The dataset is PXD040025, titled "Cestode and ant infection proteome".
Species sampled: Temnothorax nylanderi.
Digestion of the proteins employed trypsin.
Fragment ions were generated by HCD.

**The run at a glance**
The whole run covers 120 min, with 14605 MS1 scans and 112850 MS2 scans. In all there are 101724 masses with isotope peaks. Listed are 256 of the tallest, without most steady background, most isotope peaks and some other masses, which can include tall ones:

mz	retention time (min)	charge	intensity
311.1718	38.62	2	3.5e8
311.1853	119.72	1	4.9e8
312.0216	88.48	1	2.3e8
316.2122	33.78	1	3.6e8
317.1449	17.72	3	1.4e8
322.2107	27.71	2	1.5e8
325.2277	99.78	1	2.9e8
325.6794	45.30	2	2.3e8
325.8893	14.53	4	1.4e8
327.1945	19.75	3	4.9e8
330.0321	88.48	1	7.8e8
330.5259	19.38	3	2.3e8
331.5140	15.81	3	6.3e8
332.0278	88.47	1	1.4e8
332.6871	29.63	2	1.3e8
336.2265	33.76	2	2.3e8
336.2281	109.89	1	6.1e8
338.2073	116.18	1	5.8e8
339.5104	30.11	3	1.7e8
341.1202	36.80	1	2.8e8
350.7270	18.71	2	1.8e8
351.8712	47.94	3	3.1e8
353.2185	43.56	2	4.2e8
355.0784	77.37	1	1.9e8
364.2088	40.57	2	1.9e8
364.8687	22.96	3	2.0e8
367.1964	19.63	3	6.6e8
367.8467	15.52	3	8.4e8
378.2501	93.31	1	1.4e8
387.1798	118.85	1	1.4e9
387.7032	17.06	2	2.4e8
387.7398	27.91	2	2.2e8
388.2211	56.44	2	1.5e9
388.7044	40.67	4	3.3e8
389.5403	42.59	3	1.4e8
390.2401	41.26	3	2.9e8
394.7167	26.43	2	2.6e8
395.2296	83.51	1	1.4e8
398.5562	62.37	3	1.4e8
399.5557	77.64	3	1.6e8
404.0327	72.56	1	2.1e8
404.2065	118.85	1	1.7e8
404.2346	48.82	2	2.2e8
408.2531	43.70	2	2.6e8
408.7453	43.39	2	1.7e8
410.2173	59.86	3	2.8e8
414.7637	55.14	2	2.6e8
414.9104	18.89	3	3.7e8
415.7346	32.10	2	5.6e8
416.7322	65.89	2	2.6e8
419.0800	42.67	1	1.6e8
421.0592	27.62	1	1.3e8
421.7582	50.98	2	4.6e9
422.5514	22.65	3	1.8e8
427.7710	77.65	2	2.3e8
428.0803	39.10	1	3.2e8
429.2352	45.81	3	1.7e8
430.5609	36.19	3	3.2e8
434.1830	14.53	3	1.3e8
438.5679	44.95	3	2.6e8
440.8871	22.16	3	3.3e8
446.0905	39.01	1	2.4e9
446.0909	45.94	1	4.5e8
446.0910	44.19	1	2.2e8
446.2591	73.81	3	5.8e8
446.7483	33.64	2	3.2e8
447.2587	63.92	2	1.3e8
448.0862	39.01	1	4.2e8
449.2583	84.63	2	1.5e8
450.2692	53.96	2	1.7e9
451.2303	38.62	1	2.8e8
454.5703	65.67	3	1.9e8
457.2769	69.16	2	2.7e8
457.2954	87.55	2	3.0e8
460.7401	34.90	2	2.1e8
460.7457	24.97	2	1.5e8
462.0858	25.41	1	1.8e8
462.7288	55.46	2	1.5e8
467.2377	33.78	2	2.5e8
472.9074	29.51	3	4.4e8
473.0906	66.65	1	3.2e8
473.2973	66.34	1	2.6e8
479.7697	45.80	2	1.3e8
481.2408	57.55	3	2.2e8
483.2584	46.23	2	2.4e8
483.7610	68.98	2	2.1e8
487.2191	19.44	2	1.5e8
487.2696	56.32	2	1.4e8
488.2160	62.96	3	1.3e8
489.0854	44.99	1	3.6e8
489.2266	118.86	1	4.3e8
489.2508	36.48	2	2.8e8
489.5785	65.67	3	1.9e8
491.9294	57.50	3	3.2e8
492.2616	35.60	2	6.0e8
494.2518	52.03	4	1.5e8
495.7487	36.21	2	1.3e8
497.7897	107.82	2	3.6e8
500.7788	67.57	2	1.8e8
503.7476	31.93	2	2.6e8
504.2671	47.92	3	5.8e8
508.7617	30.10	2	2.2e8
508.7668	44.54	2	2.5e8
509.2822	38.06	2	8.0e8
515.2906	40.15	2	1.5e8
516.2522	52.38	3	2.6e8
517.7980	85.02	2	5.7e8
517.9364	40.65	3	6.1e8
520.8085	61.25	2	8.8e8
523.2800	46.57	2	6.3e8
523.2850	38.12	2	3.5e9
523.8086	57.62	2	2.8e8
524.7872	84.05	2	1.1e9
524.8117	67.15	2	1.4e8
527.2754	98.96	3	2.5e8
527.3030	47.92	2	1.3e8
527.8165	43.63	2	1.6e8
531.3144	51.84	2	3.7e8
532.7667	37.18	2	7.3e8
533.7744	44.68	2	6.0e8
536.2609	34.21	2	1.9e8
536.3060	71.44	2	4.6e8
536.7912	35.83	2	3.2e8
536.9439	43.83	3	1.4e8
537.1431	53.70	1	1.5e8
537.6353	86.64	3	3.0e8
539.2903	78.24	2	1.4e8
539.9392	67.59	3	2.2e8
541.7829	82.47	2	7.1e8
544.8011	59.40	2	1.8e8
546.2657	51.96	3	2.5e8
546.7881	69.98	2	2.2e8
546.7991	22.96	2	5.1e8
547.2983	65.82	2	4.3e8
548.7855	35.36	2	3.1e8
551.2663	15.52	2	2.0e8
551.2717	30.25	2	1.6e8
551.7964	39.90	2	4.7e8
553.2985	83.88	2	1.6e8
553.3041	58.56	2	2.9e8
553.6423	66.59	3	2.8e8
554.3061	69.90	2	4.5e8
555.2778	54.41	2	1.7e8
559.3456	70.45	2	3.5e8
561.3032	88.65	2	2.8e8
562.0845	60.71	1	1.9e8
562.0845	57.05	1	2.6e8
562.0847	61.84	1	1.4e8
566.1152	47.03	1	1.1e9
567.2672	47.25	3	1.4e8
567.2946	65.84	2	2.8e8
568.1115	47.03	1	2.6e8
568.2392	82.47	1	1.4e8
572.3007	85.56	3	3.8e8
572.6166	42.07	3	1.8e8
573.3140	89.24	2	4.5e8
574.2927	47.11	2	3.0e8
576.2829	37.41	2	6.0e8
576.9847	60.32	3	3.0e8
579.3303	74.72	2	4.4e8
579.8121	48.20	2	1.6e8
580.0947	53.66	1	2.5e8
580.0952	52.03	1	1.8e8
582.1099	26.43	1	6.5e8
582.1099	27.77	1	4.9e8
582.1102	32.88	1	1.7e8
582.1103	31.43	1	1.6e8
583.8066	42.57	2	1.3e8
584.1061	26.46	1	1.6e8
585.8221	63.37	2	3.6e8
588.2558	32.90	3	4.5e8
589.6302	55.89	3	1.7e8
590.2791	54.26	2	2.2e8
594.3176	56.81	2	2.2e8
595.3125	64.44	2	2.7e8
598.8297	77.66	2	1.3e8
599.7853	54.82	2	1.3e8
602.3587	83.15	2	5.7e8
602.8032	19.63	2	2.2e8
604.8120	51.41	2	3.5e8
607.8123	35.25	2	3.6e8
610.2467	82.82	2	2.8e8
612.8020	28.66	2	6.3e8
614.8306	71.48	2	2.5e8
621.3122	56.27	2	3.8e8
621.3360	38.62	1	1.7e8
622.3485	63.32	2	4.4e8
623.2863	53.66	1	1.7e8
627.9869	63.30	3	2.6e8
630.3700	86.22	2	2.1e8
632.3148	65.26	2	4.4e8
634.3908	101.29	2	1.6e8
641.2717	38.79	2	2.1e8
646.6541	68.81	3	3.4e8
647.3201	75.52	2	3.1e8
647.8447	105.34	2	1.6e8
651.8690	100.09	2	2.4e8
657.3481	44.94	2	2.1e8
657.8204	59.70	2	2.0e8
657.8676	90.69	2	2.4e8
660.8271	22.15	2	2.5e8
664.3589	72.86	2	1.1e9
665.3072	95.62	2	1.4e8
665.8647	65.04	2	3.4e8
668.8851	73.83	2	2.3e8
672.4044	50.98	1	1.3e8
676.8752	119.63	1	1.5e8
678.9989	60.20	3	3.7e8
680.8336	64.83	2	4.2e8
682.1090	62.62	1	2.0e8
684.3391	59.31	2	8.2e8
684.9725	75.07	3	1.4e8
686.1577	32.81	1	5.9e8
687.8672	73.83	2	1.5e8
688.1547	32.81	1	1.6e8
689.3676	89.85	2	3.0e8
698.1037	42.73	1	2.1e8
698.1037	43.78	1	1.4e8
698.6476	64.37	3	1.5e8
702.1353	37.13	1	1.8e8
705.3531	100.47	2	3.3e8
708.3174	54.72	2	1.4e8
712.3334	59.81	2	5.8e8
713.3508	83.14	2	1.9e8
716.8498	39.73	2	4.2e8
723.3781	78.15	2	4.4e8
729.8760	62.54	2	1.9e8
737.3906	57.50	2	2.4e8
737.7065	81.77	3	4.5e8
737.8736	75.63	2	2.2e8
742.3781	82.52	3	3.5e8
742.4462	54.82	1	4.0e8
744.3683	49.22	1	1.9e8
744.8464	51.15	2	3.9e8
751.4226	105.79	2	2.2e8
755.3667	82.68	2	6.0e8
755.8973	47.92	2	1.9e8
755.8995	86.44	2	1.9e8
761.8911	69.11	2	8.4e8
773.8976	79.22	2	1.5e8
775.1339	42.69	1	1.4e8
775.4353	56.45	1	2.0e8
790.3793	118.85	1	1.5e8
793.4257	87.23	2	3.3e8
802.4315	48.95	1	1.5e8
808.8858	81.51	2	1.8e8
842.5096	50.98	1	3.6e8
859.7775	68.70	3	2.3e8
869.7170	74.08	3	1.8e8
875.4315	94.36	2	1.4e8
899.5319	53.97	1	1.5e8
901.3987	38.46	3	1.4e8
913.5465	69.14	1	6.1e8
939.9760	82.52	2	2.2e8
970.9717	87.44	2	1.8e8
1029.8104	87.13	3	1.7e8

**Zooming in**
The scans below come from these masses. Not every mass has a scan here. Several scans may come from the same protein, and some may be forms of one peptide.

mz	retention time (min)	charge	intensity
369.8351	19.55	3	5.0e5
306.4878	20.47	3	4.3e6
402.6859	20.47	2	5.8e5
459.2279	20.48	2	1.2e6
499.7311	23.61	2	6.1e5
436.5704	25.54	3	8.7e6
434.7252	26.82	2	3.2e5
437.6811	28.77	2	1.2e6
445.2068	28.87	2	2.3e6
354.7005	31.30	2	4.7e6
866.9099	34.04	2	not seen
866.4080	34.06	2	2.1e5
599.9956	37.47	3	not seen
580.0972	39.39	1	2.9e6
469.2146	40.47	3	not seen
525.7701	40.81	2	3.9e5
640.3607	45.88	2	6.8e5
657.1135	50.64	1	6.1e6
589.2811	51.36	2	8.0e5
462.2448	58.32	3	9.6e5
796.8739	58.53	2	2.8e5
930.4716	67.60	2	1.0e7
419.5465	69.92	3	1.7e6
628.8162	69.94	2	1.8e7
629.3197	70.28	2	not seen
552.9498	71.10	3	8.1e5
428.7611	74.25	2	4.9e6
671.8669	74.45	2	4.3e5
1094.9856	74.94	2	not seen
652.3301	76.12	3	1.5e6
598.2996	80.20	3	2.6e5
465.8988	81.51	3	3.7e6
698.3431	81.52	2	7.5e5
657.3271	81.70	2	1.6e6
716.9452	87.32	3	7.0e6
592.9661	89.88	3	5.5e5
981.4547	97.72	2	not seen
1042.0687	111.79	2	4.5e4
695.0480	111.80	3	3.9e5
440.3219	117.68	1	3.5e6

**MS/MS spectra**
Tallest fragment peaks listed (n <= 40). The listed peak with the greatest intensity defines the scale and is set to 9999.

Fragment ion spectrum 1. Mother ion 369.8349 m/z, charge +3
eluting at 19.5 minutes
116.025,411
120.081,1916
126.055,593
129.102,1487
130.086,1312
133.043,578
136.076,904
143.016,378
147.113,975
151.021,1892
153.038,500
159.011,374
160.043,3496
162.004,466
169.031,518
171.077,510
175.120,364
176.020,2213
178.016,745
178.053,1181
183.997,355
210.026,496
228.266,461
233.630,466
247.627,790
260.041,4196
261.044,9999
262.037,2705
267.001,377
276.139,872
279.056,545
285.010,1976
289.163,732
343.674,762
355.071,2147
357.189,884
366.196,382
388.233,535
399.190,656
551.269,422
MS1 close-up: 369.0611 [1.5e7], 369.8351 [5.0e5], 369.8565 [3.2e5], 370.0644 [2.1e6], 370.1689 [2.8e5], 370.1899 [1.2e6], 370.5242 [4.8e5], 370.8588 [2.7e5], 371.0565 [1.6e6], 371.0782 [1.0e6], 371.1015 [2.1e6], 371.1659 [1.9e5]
Fragment assignments: 147.113 -> y1, 366.196 -> y7++, 129.102 -> y1-H2O, 130.086 -> y1-NH3, 133.043 -> imm(C(cam)), 136.076 -> imm(Y)
Potential peptides:
- ESC(+57.02)GGHGYLK (60%)
- something else (40%)
Protein: Acyl-coenzyme A oxidase (DBV15_08454, A0A4S2L978, Temnothorax longispinosus), if the peptide is right

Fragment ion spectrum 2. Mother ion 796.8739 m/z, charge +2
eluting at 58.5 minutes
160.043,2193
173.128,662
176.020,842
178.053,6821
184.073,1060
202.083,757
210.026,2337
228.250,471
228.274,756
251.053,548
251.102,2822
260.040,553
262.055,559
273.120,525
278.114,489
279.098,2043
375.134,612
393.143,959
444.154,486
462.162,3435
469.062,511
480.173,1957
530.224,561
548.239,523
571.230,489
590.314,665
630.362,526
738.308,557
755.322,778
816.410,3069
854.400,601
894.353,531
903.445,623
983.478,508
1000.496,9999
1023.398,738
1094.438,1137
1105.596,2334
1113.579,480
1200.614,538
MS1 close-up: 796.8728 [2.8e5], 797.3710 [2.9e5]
Fragment assignments: 590.314 -> y5, 816.410 -> y7, 903.445 -> y8, 1000.496 -> y9, 1113.579 -> y10, 1200.614 -> y11, 279.098 -> b2, 393.143 -> b3, 480.173 -> b4, 983.478 -> y9-NH3, 375.134 -> b3-H2O, 462.162 -> b4-H2O, 251.102 -> a2, 184.073 -> NS-H2O internal, 202.083 -> NS internal, 278.114 -> YN internal
Potential peptides:
- DYNSLPSPETNEVK (99%)
Protein: UTP--glucose-1-phosphate uridylyltransferase (LOC112456698, A0A6J1Q2I8, Temnothorax curvispinosus)

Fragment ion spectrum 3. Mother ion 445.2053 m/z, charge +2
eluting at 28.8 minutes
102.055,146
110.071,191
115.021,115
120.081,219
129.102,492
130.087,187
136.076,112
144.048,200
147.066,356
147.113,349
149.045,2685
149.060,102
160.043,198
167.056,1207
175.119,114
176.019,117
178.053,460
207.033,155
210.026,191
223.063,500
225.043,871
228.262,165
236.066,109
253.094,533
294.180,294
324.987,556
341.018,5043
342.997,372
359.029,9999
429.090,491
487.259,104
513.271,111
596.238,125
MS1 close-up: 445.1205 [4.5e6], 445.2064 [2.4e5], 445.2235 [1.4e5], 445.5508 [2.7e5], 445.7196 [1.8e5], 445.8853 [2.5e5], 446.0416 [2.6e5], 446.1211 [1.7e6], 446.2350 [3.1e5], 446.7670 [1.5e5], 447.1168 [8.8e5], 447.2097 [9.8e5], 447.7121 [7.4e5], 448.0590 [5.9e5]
Fragment assignments: 147.113 -> y1, 294.180 -> y2, 253.094 -> b2, 596.238 -> b5, 129.102 -> y1-H2O, 130.087 -> y1-NH3, 110.071 -> imm(H), 120.081 -> imm(F)
Potential peptides:
- DHIDDFK (90%)
Protein: UTP--glucose-1-phosphate uridylyltransferase (LOC112456698, A0A6J1Q2I8, Temnothorax curvispinosus)

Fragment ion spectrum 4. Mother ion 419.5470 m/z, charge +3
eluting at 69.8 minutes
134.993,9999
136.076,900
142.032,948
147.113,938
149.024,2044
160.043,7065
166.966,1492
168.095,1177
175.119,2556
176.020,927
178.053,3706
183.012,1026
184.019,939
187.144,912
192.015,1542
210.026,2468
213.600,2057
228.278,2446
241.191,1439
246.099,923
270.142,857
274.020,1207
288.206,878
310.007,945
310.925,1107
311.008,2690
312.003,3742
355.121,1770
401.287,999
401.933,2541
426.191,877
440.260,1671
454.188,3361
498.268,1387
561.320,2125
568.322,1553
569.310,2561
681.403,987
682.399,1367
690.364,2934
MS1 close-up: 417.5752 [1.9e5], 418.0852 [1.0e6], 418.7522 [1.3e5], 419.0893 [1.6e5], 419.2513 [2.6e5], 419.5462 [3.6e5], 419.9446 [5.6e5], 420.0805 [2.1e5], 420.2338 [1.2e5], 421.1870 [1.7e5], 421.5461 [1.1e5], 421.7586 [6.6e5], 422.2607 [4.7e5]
Fragment assignments: 175.119 -> y1, 288.206 -> y2, 401.287 -> y3, 561.320 -> y4, 690.364 -> y5, 355.121 -> b3, 454.188 -> b4, 426.191 -> a4
Potential peptides:
- HGC(+57.02)VIEC(+57.02)LLR (99%)
Protein: Pheromone-binding protein Gp-9-like (LOC112456893, A0A6J1Q018, Temnothorax curvispinosus)

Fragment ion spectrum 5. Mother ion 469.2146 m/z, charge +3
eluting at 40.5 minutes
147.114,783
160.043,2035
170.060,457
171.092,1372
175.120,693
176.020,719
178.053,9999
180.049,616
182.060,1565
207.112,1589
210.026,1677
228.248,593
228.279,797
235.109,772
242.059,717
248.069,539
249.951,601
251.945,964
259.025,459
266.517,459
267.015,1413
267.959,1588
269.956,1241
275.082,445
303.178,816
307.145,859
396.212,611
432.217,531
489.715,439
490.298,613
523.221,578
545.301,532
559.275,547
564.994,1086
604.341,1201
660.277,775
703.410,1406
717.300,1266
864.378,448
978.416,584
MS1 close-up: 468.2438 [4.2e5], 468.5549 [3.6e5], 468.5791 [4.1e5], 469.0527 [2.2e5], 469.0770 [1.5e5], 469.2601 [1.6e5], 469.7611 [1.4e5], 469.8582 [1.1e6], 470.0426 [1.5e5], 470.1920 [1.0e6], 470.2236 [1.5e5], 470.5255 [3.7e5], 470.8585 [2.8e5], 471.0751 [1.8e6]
Fragment assignments: no ion series assigned
Potential peptides: none found

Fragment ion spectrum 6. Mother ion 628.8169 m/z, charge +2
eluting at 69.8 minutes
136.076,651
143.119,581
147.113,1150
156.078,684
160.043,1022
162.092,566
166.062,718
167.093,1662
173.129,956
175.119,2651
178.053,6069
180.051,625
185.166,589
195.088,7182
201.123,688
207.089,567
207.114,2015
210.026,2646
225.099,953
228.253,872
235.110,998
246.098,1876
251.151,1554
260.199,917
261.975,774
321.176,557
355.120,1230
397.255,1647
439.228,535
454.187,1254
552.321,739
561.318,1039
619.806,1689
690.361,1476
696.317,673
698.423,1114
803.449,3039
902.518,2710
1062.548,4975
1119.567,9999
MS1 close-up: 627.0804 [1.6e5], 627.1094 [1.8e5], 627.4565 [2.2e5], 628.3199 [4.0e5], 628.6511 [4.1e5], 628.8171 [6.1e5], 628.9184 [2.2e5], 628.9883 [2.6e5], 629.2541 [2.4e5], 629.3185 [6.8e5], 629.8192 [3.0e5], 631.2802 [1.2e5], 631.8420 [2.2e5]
Same neutral mass as scan 4, in a different charge state and at about the same time. Recurring here: that scan's b3, b4, y1, y4 and y5.
Fragment assignments: 175.119 -> y1, 561.318 -> y4, 690.361 -> y5, 803.449 -> y6, 902.518 -> y7, 1062.548 -> y8, 1119.567 -> y9, 195.088 -> b2, 355.120 -> b3, 454.187 -> b4, 696.317 -> b6, 167.093 -> a2, 619.806 -> parent-H2O++
Potential peptides:
- HGC(+57.02)VIEC(+57.02)LLR (99%)
Protein: Pheromone-binding protein Gp-9-like (LOC112456893, A0A6J1Q018, Temnothorax curvispinosus)

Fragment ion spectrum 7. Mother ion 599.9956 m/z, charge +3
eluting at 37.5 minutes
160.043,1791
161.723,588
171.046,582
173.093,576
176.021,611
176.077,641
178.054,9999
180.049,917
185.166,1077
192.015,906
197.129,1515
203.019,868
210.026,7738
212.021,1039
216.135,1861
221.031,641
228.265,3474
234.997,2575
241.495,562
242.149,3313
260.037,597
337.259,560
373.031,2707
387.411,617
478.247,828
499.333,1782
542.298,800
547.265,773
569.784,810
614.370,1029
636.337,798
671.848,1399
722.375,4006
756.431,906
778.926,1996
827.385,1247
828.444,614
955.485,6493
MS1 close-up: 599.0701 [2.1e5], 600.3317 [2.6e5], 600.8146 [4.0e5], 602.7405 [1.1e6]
Fragment assignments: 499.333 -> y4, 614.370 -> y5, 955.485 -> y8, 478.247 -> y8++, 542.298 -> y9++, 636.337 -> y11++, 671.848 -> y12++, 722.375 -> y13++, 778.926 -> y14++, 828.444 -> y15++, 242.149 -> b3
Potential peptides:
- AAVITATSKPEDDVPRK (99%)
Protein: Flocculation protein FLO11-like (LOC112451984, A0A6J1PDX6, Temnothorax curvispinosus)

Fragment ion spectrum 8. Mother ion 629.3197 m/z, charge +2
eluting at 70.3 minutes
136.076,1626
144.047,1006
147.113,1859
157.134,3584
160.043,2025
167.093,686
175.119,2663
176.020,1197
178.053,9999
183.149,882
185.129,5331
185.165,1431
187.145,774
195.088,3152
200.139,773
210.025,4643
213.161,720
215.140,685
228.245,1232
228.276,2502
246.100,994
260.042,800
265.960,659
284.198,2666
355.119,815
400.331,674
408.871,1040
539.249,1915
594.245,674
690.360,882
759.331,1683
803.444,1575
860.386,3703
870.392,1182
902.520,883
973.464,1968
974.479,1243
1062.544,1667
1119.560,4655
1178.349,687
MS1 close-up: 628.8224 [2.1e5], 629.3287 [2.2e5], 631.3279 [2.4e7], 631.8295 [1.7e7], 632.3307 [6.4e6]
Fragment assignments: 175.119 -> y1, 690.360 -> y5, 803.444 -> y6, 902.520 -> y7, 1062.544 -> y8, 1119.560 -> y9, 195.088 -> b2, 355.119 -> b3, 167.093 -> a2
Potential peptides:
- HGC(+57.02)VIEC(+57.02)LLR as its M+1 isotope (99%)
Protein: Pheromone-binding protein Gp-9-like (LOC112456893, A0A6J1Q018, Temnothorax curvispinosus)

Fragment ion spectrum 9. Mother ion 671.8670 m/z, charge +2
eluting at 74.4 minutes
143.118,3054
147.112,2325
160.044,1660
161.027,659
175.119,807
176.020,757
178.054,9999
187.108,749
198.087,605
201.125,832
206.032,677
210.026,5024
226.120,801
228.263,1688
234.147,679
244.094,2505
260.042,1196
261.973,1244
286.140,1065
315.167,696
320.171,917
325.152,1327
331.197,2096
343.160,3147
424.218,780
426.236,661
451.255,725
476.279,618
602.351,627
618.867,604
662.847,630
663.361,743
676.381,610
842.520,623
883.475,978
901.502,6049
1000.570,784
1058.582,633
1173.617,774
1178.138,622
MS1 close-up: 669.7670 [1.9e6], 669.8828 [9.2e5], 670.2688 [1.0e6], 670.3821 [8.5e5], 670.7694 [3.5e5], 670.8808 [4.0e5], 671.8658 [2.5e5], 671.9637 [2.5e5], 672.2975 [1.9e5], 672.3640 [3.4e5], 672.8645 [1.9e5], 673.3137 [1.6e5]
Fragment assignments: 147.112 -> y1, 476.279 -> y4, 676.381 -> y6, 901.502 -> y8, 451.255 -> y8++, 1000.570 -> y9, 244.094 -> b2, 343.160 -> b3, 883.475 -> y8-H2O, 325.152 -> b3-H2O, 424.218 -> b4-H2O, 315.167 -> a3, 662.847 -> parent-H2O++, 663.361 -> parent-NH3++, 426.236 -> PQSL internal
Potential peptides:
- QDVVPQSLLSEK (90%)
Protein: Flocculation protein FLO11-like (LOC112451984, A0A6J1PDX6, Temnothorax curvispinosus)

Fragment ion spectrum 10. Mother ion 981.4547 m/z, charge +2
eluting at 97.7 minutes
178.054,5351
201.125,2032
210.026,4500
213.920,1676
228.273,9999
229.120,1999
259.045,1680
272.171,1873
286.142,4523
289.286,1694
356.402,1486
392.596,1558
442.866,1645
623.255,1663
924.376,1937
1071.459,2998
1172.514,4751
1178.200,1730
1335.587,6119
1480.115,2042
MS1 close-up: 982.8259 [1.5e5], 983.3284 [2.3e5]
Fragment assignments: 272.171 -> y2, 1071.459 -> y8, 1172.514 -> y9, 1335.587 -> y10, 286.142 -> b3
Potential peptides:
- GIDIDIYTFNQSC(+57.02)YPR (90%)
Protein: UTP--glucose-1-phosphate uridylyltransferase (LOC112456698, A0A6J1Q2I8, Temnothorax curvispinosus)

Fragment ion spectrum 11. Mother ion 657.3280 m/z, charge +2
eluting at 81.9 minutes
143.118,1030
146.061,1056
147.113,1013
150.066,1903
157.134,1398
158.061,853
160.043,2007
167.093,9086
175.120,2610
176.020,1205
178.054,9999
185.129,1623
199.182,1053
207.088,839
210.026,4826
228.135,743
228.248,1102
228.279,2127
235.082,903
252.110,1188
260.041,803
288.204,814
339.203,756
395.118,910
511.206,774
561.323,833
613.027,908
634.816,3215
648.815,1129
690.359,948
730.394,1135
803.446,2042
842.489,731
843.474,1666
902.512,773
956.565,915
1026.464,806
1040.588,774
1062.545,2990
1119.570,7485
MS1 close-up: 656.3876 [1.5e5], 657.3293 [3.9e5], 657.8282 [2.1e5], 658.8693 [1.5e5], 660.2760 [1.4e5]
Fragment assignments: 175.120 -> y1, 288.204 -> y2, 561.323 -> y4, 690.359 -> y5, 803.446 -> y6, 902.512 -> y7, 1062.545 -> y8, 1119.570 -> y9, 252.110 -> b2, 511.206 -> b4, 1026.464 -> b8, 167.093 -> a1, 648.815 -> parent-NH3++
Potential peptides:
- (+57.02)-HGC(+57.02)VIEC(+57.02)LLR (45%)
- H(+57.02)GC(+57.02)VIEC(+57.02)LLR (40%)
Protein: Pheromone-binding protein Gp-9-like (LOC112456893, A0A6J1Q018, Temnothorax curvispinosus)

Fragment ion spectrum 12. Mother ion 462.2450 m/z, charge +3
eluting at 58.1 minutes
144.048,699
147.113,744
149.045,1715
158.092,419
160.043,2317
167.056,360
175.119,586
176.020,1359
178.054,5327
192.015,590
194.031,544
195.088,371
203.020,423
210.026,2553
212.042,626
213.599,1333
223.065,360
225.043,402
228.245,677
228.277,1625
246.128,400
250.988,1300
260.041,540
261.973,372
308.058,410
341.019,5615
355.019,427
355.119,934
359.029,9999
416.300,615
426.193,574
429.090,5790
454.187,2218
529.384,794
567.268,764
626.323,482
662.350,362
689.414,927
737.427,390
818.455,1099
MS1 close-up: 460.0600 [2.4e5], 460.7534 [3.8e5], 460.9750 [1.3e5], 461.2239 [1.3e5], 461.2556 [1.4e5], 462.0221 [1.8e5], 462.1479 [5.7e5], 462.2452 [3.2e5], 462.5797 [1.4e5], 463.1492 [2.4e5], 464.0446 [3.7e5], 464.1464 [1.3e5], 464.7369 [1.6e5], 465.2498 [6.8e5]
Compared with scan 6, the neutral mass is about 128.09 Da heavier. The peaks in common include scan 6's b2, b3 and b4. Moved by the same mass: that scan's y4 to 689.414 (y5 here), y5 to 818.455 (y6 here).
Fragment assignments: 147.113 -> y1, 416.300 -> y3, 529.384 -> y4, 689.414 -> y5, 818.455 -> y6, 195.088 -> b2, 355.119 -> b3, 454.187 -> b4, 567.268 -> b5, 426.193 -> a4
Potential peptides:
- HGC(+57.02)VIEC(+57.02)LLRK (90%)
Protein: Pheromone-binding protein Gp-9-like (LOC112456893, A0A6J1Q018, Temnothorax curvispinosus)

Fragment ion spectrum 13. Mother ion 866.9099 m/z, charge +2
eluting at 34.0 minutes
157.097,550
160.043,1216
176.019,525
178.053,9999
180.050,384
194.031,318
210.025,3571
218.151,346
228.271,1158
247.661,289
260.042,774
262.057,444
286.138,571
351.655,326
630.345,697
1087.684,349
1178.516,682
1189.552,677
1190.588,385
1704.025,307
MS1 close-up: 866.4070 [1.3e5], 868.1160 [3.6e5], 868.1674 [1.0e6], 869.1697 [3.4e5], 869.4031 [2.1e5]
Fragment assignments: 218.151 -> y2, 630.345 -> y6, 1189.552 -> y11, 157.097 -> b2, 286.138 -> b3
Potential peptides:
- GVEEQSTQENPESVAK as its M+1 isotope (90%)
Protein: Flocculation protein FLO11-like (LOC112451984, A0A6J1PDX6, Temnothorax curvispinosus)

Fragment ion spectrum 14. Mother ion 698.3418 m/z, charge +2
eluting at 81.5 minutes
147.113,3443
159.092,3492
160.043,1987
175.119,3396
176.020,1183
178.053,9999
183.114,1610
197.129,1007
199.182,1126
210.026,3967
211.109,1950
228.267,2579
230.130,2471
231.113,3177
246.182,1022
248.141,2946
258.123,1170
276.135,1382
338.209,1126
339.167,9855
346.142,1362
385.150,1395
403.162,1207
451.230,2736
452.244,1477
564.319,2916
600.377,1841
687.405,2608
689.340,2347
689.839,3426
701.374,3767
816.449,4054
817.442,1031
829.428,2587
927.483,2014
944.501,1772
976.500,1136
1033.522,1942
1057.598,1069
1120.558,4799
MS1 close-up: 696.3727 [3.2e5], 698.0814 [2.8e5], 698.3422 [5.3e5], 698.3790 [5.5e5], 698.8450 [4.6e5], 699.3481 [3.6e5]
Fragment assignments: 175.119 -> y1, 451.230 -> y3, 564.319 -> y4, 701.374 -> y5, 829.428 -> y6, 976.500 -> y7, 1033.522 -> y8, 1120.558 -> y9, 276.135 -> b2, 258.123 -> b2-H2O, 346.142 -> b3-NH3, 403.162 -> b4-NH3, 248.141 -> a2, 689.340 -> parent-H2O++, 689.839 -> parent-NH3++
Potential peptides:
- QFSGFQHLFER (99%)
Protein: UTP--glucose-1-phosphate uridylyltransferase (LOC112456698, A0A6J1Q2I8, Temnothorax curvispinosus)

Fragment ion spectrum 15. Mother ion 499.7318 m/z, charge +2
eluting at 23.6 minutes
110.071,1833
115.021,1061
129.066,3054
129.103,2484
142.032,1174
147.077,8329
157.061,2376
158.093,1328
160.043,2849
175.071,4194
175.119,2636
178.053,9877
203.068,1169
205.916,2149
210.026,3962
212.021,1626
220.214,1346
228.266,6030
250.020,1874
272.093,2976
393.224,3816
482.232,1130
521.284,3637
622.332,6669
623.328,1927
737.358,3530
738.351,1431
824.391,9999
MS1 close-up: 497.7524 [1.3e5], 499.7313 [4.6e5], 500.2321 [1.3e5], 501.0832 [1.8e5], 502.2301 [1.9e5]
Fragment assignments: 175.119 -> y1, 393.224 -> y3, 521.284 -> y4, 622.332 -> y5, 737.358 -> y6, 824.391 -> y7, 175.071 -> b2, 158.093 -> y1-NH3, 157.061 -> b2-H2O, 147.077 -> a2, 203.068 -> SD internal
Potential peptides:
- SSSDTQAFR (99%)
Protein: UTP--glucose-1-phosphate uridylyltransferase (LOC112456698, A0A6J1Q2I8, Temnothorax curvispinosus)

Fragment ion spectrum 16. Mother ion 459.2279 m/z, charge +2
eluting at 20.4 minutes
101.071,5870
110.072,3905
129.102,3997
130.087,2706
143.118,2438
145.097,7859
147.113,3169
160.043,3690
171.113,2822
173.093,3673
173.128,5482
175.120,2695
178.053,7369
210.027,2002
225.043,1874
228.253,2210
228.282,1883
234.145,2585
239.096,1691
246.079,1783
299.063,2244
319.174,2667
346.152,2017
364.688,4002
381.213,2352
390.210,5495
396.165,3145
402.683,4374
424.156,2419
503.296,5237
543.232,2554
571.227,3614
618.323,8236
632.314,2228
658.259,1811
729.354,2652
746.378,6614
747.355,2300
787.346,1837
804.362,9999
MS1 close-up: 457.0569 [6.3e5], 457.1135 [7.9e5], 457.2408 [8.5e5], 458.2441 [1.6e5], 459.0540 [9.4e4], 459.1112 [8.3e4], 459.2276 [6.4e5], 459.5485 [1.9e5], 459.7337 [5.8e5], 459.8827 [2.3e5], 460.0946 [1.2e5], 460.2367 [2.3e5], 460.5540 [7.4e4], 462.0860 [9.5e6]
Fragment assignments: 147.113 -> y1, 234.145 -> y2, 381.213 -> y3, 632.314 -> y5, 747.355 -> y6, 804.362 -> y7, 402.683 -> y7++, 171.113 -> b2, 129.102 -> y1-H2O, 130.087 -> y1-NH3, 787.346 -> y7-NH3, 143.118 -> a2, 424.156 -> GDNH internal, 110.072 -> imm(H)
Potential peptides:
- LGDNHFSK (99%)
Protein: UTP--glucose-1-phosphate uridylyltransferase (LOC112456698, A0A6J1Q2I8, Temnothorax curvispinosus)

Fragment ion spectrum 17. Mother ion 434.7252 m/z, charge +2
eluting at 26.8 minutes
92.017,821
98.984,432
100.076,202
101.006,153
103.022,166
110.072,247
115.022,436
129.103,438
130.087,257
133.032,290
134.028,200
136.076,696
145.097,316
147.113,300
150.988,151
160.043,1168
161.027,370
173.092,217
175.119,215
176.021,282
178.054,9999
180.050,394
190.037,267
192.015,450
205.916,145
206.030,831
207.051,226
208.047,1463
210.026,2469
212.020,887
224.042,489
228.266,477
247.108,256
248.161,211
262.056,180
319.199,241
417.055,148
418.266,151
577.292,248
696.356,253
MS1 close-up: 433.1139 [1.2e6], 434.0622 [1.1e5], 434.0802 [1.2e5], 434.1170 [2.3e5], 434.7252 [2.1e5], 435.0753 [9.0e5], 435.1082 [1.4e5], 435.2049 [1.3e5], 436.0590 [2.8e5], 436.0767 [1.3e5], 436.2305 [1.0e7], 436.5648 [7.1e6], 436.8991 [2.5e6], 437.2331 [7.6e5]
Fragment assignments: 147.113 -> y1, 248.161 -> y2, 319.199 -> y3, 418.266 -> y4, 696.356 -> y6, 173.092 -> b2, 129.103 -> y1-H2O, 130.087 -> y1-NH3, 145.097 -> a2, 136.076 -> imm(Y)
Potential peptides:
- ATYDVATK (90%)
Protein: Acyl-coenzyme A oxidase (DBV15_08454, A0A4S2L978, Temnothorax longispinosus)

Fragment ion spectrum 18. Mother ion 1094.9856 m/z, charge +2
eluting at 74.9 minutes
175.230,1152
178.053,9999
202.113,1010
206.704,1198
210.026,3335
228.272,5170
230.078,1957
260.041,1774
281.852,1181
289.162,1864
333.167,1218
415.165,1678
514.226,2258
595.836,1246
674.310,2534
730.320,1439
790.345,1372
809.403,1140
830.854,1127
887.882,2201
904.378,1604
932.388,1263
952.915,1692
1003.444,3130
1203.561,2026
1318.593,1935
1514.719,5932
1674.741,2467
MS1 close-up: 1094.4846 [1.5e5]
Fragment assignments: 289.162 -> y2, 904.378 -> y8, 1003.444 -> y9, 1203.561 -> y11, 1318.593 -> y12, 1514.719 -> y14, 1674.741 -> y15, 230.078 -> b2, 514.226 -> b5
Potential peptides:
- DNANVC(+57.02)PVDSIVDDGNVDNR as its M+1 isotope (99%)
Protein: Flocculation protein FLO11-like (LOC112451984, A0A6J1PDX6, Temnothorax curvispinosus)

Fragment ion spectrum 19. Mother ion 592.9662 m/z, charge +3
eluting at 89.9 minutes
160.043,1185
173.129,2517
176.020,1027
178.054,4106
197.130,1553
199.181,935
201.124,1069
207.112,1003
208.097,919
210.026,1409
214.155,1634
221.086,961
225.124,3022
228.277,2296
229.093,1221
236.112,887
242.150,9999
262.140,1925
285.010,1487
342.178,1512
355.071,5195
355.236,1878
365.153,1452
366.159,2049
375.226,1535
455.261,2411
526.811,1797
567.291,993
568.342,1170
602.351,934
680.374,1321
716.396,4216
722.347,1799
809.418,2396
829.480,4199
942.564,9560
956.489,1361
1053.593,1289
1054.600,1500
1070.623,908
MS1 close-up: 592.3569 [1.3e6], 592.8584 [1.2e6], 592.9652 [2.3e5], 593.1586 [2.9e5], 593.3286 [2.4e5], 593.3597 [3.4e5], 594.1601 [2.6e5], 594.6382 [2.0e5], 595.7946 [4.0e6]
Fragment assignments: 262.140 -> y2, 722.347 -> y6, 567.291 -> b5, 680.374 -> b6, 809.418 -> b7, 956.489 -> b8
Potential peptides:
- RPEPSLEFVMEVTDK (90%)
Protein: UTP--glucose-1-phosphate uridylyltransferase (LOC112456698, A0A6J1Q2I8, Temnothorax curvispinosus)
Looks chimeric with: IQLINNLLDK (2+), giving 242.150 -> b2, 355.236 -> b3, 375.226 -> y3, 602.351 -> y5, 716.396 -> y6, 829.480 -> y7, 942.564 -> y8, 1070.623 -> y9

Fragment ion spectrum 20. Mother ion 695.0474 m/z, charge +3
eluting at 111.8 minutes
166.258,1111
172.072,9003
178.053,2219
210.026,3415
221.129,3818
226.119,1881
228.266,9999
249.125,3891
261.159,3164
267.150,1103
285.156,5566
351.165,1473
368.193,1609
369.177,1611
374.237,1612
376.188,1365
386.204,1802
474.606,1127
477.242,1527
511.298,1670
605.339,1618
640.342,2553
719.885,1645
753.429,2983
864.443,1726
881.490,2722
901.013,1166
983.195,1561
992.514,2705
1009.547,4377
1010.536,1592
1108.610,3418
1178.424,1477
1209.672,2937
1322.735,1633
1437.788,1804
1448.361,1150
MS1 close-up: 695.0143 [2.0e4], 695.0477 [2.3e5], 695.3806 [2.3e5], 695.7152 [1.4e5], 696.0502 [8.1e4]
Fragment assignments: 261.159 -> y2, 374.237 -> y3, 511.298 -> y4, 640.342 -> y5, 753.429 -> y6, 881.490 -> y7, 1009.547 -> y8, 1108.610 -> y9, 1209.672 -> y10, 605.339 -> y10++, 1322.735 -> y11, 1437.788 -> y12, 172.072 -> b2, 285.156 -> b3, 386.204 -> b4, 864.443 -> y7-NH3, 992.514 -> y8-NH3, 267.150 -> b3-H2O, 368.193 -> b4-H2O, 369.177 -> b4-NH3, 221.129 -> TF-CO internal, 249.125 -> TF internal, 376.188 -> FLD internal
Potential peptides:
- NGLTFLDLTVQQIEHLNK (99%)
Protein: UTP--glucose-1-phosphate uridylyltransferase (LOC112456698, A0A6J1Q2I8, Temnothorax curvispinosus)

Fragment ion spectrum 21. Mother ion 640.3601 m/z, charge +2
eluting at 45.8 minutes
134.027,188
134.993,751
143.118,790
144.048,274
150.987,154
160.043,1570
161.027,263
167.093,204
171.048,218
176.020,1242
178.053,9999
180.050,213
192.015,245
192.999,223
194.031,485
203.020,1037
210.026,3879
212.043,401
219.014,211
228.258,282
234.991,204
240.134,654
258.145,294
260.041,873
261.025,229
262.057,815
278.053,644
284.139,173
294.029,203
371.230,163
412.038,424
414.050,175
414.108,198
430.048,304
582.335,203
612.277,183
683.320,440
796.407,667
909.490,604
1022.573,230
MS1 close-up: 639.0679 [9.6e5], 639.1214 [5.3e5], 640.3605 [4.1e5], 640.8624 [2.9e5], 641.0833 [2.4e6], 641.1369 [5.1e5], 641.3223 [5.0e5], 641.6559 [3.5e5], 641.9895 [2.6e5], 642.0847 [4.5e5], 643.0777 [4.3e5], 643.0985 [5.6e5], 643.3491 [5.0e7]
Fragment assignments: 683.320 -> y6, 796.407 -> y7, 909.490 -> y8, 1022.573 -> y9, 258.145 -> b3, 371.230 -> b4, 240.134 -> b3-H2O
Potential peptides:
- GTVIIIANHGER (90%)
Protein: UTP--glucose-1-phosphate uridylyltransferase (LOC112456698, A0A6J1Q2I8, Temnothorax curvispinosus)

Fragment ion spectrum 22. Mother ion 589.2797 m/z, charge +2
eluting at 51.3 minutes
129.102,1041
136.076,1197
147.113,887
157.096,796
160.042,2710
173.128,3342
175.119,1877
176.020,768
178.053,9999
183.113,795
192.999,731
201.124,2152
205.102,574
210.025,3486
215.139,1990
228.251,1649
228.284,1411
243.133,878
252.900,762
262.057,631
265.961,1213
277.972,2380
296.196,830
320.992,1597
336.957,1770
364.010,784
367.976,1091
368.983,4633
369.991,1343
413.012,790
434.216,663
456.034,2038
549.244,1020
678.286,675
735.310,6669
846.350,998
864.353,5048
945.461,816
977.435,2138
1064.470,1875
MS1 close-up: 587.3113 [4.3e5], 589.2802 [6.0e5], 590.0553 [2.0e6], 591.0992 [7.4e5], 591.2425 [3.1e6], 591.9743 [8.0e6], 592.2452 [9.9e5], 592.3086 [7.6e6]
Fragment assignments: 175.119 -> y1, 434.216 -> y3, 549.244 -> y4, 678.286 -> y5, 735.310 -> y6, 864.353 -> y7, 977.435 -> y8, 1064.470 -> y9, 201.124 -> b2, 846.350 -> y7-H2O, 183.113 -> b2-H2O, 296.196 -> b3-H2O, 173.128 -> a2
Potential peptides:
- LSLEGEDC(+57.02)VR (99%)
Protein: Acyl-coenzyme A oxidase (DBV15_08454, A0A4S2L978, Temnothorax longispinosus)

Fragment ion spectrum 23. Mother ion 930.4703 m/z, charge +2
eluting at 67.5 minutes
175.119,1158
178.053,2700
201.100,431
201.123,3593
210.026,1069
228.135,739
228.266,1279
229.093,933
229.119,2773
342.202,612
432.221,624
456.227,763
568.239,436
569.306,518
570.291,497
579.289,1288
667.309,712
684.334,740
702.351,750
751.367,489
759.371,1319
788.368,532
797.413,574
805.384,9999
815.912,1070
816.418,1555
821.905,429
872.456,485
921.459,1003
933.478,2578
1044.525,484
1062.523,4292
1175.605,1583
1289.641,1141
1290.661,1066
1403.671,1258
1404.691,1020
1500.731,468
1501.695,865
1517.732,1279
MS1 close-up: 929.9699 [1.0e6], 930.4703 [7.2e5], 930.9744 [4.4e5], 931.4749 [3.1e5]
Fragment assignments: 175.119 -> y1, 432.221 -> y3, 579.289 -> y4, 805.384 -> y6, 933.478 -> y7, 1062.523 -> y8, 1175.605 -> y9, 1289.641 -> y10, 702.351 -> y11++, 1517.732 -> y12, 759.371 -> y12++, 815.912 -> y13++, 872.456 -> y14++, 229.119 -> b2, 342.202 -> b3, 570.291 -> b5, 684.334 -> b6, 797.413 -> b7, 788.368 -> y6-NH3, 667.309 -> b6-NH3, 201.123 -> a2, 921.459 -> parent-NH3++, 201.100 -> NN-CO internal, 228.135 -> LN internal, 229.093 -> NN internal, 816.418 -> y13++ isotope
Potential peptides:
- DILNNNIEKPEFQER as its M+1 isotope (90%)
Protein: Pheromone-binding protein Gp-9 (DBV15_09922, A0A4V3S9U5, Temnothorax longispinosus)

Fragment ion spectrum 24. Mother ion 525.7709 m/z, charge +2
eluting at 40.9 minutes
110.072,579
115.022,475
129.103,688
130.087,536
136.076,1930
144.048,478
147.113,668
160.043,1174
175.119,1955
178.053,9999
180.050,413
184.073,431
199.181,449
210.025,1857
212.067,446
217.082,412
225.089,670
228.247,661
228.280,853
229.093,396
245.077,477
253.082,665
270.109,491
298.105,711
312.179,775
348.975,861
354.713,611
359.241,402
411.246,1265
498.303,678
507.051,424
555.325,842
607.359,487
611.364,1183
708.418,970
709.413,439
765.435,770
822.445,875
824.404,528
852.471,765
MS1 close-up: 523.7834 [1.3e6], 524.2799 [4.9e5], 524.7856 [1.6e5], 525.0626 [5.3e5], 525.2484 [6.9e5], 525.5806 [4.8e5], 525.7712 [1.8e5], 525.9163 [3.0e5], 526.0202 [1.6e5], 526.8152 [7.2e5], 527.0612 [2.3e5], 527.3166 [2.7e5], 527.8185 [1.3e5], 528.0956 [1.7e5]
Fragment assignments: 175.119 -> y1, 359.241 -> y3, 607.359 -> y5, 822.445 -> y7, 229.093 -> b2, 212.067 -> b2-NH3
Potential peptides:
- NNSQTFLAR (90%)
Protein: Acyl-coenzyme A oxidase (DBV15_08454, A0A4S2L978, Temnothorax longispinosus)

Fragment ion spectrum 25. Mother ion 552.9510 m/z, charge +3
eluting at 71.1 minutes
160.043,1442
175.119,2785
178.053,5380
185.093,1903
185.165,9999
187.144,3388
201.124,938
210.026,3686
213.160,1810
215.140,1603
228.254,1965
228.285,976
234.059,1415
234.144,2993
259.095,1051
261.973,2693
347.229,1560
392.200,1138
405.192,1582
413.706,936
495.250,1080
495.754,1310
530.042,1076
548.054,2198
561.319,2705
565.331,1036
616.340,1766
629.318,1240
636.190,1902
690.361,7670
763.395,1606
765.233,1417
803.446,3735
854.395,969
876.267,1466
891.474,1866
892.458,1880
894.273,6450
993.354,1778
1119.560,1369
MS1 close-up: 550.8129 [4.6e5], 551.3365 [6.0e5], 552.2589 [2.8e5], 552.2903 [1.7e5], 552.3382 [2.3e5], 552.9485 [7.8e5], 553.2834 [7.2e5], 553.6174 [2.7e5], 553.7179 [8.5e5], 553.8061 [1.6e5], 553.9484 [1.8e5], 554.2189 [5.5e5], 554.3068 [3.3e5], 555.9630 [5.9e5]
Fragment assignments: 175.119 -> y1, 561.319 -> y4, 690.361 -> y5, 803.446 -> y6, 1119.560 -> y9, 854.395 -> b7
Potential peptides:
- TQK(+43.01)HGC(+57.02)VIEC(+57.02)LLR (25%)
- (+43.01)-TQKHGC(+57.02)VIEC(+57.02)LLR (10%)
- something else (65%)
Protein: Pheromone-binding protein Gp-9-like (LOC112456893, A0A6J1Q018, Temnothorax curvispinosus), if the peptide is right

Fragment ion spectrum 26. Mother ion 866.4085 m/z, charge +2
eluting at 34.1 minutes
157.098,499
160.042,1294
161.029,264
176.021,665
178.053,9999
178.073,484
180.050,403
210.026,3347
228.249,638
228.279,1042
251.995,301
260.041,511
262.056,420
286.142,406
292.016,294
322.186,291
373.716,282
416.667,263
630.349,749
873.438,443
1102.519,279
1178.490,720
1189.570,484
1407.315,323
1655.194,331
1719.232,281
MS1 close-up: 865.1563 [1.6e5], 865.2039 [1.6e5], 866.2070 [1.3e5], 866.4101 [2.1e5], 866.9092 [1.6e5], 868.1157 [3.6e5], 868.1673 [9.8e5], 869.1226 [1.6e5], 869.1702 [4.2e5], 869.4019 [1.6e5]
Fragment assignments: 630.349 -> y6, 873.438 -> y8, 1102.519 -> y10, 1189.570 -> y11, 157.098 -> b2, 286.142 -> b3
Potential peptides:
- GVEEQSTQENPESVAK (90%)
Protein: Flocculation protein FLO11-like (LOC112451984, A0A6J1PDX6, Temnothorax curvispinosus)

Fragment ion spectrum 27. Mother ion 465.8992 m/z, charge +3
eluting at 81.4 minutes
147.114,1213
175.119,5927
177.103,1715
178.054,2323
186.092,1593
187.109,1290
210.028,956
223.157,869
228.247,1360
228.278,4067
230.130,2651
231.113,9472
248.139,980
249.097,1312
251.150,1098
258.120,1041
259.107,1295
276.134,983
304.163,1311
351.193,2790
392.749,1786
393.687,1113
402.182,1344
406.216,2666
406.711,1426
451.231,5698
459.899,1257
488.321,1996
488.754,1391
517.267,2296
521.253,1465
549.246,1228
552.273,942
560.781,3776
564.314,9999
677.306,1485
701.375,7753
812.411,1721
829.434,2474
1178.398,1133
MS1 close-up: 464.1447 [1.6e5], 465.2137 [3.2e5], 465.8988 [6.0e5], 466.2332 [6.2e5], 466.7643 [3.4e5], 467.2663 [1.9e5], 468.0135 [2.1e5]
The same neutral mass as scan 14, in a different charge state and at about the same time. The peaks in common include scan 14's b2, y1, y3, y4, y5 and y6.
Fragment assignments: 175.119 -> y1, 304.163 -> y2, 451.231 -> y3, 564.314 -> y4, 701.375 -> y5, 351.193 -> y5++, 829.434 -> y6, 488.754 -> y7++, 517.267 -> y8++, 560.781 -> y9++, 276.134 -> b2, 812.411 -> y6-NH3, 406.216 -> y6-H2O++, 406.711 -> y6-NH3++, 552.273 -> y9-NH3++, 258.120 -> b2-H2O, 259.107 -> b2-NH3, 402.182 -> b4-H2O, 549.246 -> b5-H2O, 677.306 -> b6-H2O, 248.139 -> a2, 459.899 -> parent-H2O+++, 223.157 -> HL-CO internal, 251.150 -> HL internal
Potential peptides:
- QFSGFQHLFER (99%)
Protein: UTP--glucose-1-phosphate uridylyltransferase (LOC112456698, A0A6J1Q2I8, Temnothorax curvispinosus)

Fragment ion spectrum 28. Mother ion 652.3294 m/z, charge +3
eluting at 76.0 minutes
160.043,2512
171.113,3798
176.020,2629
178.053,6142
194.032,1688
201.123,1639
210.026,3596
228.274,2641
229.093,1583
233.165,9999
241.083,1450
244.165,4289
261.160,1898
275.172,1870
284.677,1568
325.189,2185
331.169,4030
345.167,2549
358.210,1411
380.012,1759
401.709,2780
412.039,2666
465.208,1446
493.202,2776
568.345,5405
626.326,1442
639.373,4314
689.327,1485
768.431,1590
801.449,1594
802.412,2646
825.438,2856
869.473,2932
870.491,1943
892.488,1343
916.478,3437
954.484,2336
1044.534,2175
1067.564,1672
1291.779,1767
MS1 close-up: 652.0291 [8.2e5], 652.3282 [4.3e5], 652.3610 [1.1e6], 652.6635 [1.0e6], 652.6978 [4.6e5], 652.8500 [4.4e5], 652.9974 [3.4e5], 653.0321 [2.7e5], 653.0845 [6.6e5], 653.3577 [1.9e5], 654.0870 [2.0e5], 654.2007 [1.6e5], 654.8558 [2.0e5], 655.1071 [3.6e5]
Fragment assignments: 275.172 -> y2, 825.438 -> y6, 954.484 -> y7, 1067.564 -> y8, 626.326 -> y10++, 261.160 -> b2, 233.165 -> a2
Potential peptides:
- FLQEEGPSLEWNHIQK (90%)
Protein: UTP--glucose-1-phosphate uridylyltransferase (LOC112456698, A0A6J1Q2I8, Temnothorax curvispinosus)
Looks chimeric with: VAPEEHPVLLTEAPLNPK (3+), giving 171.113 -> b2, 244.165 -> y2, 358.210 -> y3, 568.345 -> y5, 768.431 -> y7, 869.473 -> y8

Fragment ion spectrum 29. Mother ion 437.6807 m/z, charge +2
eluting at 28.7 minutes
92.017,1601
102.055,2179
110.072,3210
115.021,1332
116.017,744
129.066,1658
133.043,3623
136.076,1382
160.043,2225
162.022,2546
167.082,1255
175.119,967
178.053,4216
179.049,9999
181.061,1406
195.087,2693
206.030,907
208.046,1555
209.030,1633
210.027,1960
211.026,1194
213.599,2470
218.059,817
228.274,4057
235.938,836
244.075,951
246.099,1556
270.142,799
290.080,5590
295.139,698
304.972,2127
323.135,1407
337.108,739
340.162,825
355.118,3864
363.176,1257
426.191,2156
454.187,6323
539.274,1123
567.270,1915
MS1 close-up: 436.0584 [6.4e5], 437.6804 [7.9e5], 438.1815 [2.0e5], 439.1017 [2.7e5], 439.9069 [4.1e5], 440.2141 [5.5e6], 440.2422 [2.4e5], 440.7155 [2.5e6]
Against scan 4, this peptide measures about 382.27 Da lighter. The peaks in common include that scan's b3 and b4. Shifted by that mass: that scan's y4 to 179.049 (y1 here).
Fragment assignments: 179.049 -> y1, 195.087 -> b2, 355.118 -> b3, 454.187 -> b4, 567.270 -> b5, 290.080 -> y2-H2O, 337.108 -> b3-H2O, 426.191 -> a4, 539.274 -> a5, 102.055 -> imm(E), 110.072 -> imm(H), 133.043 -> imm(C(cam))
Potential peptides:
- HGC(+57.02)VIEC(+57.02) (98%)
Protein: Pheromone-binding protein Gp-9-like (LOC112456893, A0A6J1Q018, Temnothorax curvispinosus)

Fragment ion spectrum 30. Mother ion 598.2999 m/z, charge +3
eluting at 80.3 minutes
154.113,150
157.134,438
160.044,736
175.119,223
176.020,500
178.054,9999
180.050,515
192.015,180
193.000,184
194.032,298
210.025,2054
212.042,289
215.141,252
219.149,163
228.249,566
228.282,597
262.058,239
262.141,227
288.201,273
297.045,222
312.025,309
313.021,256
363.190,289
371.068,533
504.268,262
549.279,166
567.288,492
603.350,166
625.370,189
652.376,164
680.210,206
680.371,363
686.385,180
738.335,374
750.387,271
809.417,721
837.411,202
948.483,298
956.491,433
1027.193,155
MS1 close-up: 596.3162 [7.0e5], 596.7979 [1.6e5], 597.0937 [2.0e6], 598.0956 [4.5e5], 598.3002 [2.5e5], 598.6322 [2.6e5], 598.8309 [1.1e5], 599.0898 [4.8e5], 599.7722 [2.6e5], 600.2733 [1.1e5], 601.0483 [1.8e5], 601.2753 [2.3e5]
Against scan 19, this peptide measures about 16.00 Da heavier. Recurring here: scan 19's b5, b6, b7, b8 and y2. Shifted by that mass: scan 19's y6 to 738.335.
Fragment assignments: 262.141 -> y2, 363.190 -> y3, 738.335 -> y6, 837.411 -> y7, 567.288 -> b5, 680.371 -> b6, 809.417 -> b7, 956.491 -> b8, 549.279 -> b5-H2O, 652.376 -> a6
Potential peptides:
- RPEPSLEFVM(+15.99)EVTDK (90%)
Protein: UTP--glucose-1-phosphate uridylyltransferase (LOC112456698, A0A6J1Q2I8, Temnothorax curvispinosus)

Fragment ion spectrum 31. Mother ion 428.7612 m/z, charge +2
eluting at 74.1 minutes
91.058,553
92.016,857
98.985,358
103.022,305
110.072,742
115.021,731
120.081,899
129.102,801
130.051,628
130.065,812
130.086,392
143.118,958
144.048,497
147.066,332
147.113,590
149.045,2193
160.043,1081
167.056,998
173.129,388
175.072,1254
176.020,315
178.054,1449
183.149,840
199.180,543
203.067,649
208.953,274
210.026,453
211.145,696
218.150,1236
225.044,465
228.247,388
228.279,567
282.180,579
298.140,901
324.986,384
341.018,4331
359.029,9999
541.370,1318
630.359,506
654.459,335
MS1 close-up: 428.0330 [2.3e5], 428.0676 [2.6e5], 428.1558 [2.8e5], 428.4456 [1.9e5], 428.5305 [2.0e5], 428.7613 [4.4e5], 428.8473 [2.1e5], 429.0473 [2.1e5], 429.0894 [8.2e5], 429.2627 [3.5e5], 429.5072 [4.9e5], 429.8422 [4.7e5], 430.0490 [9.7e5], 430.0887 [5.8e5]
Fragment assignments: 147.113 -> y1, 218.150 -> y2, 541.370 -> y5, 654.459 -> y6, 203.067 -> b2, 129.102 -> y1-H2O, 130.086 -> y1-NH3, 298.140 -> b3-H2O, 175.072 -> a2
Potential peptides:
- DSLLPIAK (70%)
- something else (30%)
Protein: UTP--glucose-1-phosphate uridylyltransferase (LOC112456698, A0A6J1Q2I8, Temnothorax curvispinosus), if the peptide is right

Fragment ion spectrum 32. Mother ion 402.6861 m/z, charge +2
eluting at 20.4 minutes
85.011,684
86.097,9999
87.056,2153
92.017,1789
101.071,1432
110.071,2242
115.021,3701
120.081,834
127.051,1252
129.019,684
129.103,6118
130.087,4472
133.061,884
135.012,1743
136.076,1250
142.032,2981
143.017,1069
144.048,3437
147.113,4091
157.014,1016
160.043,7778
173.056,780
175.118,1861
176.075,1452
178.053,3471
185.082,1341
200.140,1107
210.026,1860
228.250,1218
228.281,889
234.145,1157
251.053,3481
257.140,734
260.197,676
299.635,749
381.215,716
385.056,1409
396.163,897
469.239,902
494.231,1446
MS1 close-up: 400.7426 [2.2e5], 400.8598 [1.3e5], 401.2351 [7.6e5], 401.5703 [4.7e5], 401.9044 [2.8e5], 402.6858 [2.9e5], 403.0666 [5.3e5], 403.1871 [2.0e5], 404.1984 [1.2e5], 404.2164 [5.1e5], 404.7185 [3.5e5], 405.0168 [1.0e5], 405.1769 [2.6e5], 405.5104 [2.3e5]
Against scan 16, the neutral mass is about 113.08 Da lighter. The two peak together, so the shorter may have broken off the longer in the ion source. The peaks in common include that scan's y1, y2 and y3.
Fragment assignments: 147.113 -> y1, 234.145 -> y2, 381.215 -> y3, 173.056 -> b2, 129.103 -> y1-H2O, 130.087 -> y1-NH3, 87.056 -> imm(N), 110.071 -> imm(H), 120.081 -> imm(F)
Potential peptides:
- GDNHFSK (90%)
Protein: UTP--glucose-1-phosphate uridylyltransferase (LOC112456698, A0A6J1Q2I8, Temnothorax curvispinosus)

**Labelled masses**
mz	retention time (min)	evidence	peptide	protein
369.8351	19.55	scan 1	ESC(+57.02)GGHGYLK (uncertain)	Acyl-coenzyme A oxidase (A0A4S2L978), if the peptide is right
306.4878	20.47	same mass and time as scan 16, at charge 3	LGDNHFSK	UTP--glucose-1-phosphate uridylyltransferase (A0A6J1Q2I8)
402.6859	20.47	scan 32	GDNHFSK	UTP--glucose-1-phosphate uridylyltransferase (A0A6J1Q2I8)
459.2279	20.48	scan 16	LGDNHFSK	UTP--glucose-1-phosphate uridylyltransferase (A0A6J1Q2I8)
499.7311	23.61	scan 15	SSSDTQAFR	UTP--glucose-1-phosphate uridylyltransferase (A0A6J1Q2I8)
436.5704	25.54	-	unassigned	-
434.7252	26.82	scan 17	ATYDVATK	Acyl-coenzyme A oxidase (A0A4S2L978)
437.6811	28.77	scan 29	HGC(+57.02)VIEC(+57.02)	Pheromone-binding protein Gp-9-like (A0A6J1Q018)
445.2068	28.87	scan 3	DHIDDFK	UTP--glucose-1-phosphate uridylyltransferase (A0A6J1Q2I8)
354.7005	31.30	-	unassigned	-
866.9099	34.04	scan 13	GVEEQSTQENPESVAK as its M+1 isotope	Flocculation protein FLO11-like (A0A6J1PDX6)
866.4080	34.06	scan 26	GVEEQSTQENPESVAK	Flocculation protein FLO11-like (A0A6J1PDX6)
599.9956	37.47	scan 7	AAVITATSKPEDDVPRK	Flocculation protein FLO11-like (A0A6J1PDX6)
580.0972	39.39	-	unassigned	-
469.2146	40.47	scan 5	unassigned	-
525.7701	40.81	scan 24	NNSQTFLAR	Acyl-coenzyme A oxidase (A0A4S2L978)
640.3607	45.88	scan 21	GTVIIIANHGER	UTP--glucose-1-phosphate uridylyltransferase (A0A6J1Q2I8)
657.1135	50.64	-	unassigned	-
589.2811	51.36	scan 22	LSLEGEDC(+57.02)VR	Acyl-coenzyme A oxidase (A0A4S2L978)
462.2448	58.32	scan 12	HGC(+57.02)VIEC(+57.02)LLRK	Pheromone-binding protein Gp-9-like (A0A6J1Q018)
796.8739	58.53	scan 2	DYNSLPSPETNEVK	UTP--glucose-1-phosphate uridylyltransferase (A0A6J1Q2I8)
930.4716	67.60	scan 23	DILNNNIEKPEFQER as its M+1 isotope	Pheromone-binding protein Gp-9 (A0A4V3S9U5)
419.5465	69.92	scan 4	HGC(+57.02)VIEC(+57.02)LLR	Pheromone-binding protein Gp-9-like (A0A6J1Q018)
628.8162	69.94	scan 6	HGC(+57.02)VIEC(+57.02)LLR	Pheromone-binding protein Gp-9-like (A0A6J1Q018)
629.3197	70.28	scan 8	HGC(+57.02)VIEC(+57.02)LLR as its M+1 isotope	Pheromone-binding protein Gp-9-like (A0A6J1Q018)
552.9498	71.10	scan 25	TQK(+43.01)HGC(+57.02)VIEC(+57.02)LLR (only a guess)	Pheromone-binding protein Gp-9-like (A0A6J1Q018), if the peptide is right
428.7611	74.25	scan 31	DSLLPIAK (uncertain)	UTP--glucose-1-phosphate uridylyltransferase (A0A6J1Q2I8), if the peptide is right
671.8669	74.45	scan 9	QDVVPQSLLSEK	Flocculation protein FLO11-like (A0A6J1PDX6)
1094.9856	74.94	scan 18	DNANVC(+57.02)PVDSIVDDGNVDNR as its M+1 isotope	Flocculation protein FLO11-like (A0A6J1PDX6)
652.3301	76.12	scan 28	FLQEEGPSLEWNHIQK	UTP--glucose-1-phosphate uridylyltransferase (A0A6J1Q2I8)
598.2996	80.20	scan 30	RPEPSLEFVM(+15.99)EVTDK	UTP--glucose-1-phosphate uridylyltransferase (A0A6J1Q2I8)
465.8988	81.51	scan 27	QFSGFQHLFER	UTP--glucose-1-phosphate uridylyltransferase (A0A6J1Q2I8)
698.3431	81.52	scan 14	QFSGFQHLFER	UTP--glucose-1-phosphate uridylyltransferase (A0A6J1Q2I8)
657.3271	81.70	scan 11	(+57.02)-HGC(+57.02)VIEC(+57.02)LLR (site uncertain)	Pheromone-binding protein Gp-9-like (A0A6J1Q018)
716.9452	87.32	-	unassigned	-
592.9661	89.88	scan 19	RPEPSLEFVMEVTDK	UTP--glucose-1-phosphate uridylyltransferase (A0A6J1Q2I8)
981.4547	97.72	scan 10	GIDIDIYTFNQSC(+57.02)YPR	UTP--glucose-1-phosphate uridylyltransferase (A0A6J1Q2I8)
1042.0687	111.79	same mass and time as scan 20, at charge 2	NGLTFLDLTVQQIEHLNK	UTP--glucose-1-phosphate uridylyltransferase (A0A6J1Q2I8)
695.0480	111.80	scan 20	NGLTFLDLTVQQIEHLNK	UTP--glucose-1-phosphate uridylyltransferase (A0A6J1Q2I8)
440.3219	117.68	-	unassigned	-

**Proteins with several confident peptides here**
- Scans 2, 3, 10, 14, 15, 16, 19, 20, 21, 27, 28, 30 and 32: 11 peptides of UTP--glucose-1-phosphate uridylyltransferase (LOC112456698, A0A6J1Q2I8, Temnothorax curvispinosus). These scans cover residues 75-83, 116-142, 150-163, 195-212, 241-256, 331-345, 373-379, 492-499 and 535-546 of its 569 residues. Scan 31 may belong here too.
- Scans 4, 6, 8, 11, 12 and 29: 3 peptides of Pheromone-binding protein Gp-9-like (LOC112456893, A0A6J1Q018, Temnothorax curvispinosus). These scans cover residues 73-83 of its 161 residues. Scan 25 may belong here too.
- Scans 7, 9, 13, 18 and 26: 4 peptides of Flocculation protein FLO11-like (LOC112451984, A0A6J1PDX6, Temnothorax curvispinosus). These scans cover residues 543-562, 655-670, 1133-1144 and 1713-1729 of its 1745 residues.
- Scans 17, 22 and 24: 3 peptides of Acyl-coenzyme A oxidase (DBV15_08454, A0A4S2L978, Temnothorax longispinosus). These scans cover residues 32-41, 159-166 and 532-540 of its 686 residues. Scan 1 may belong here too.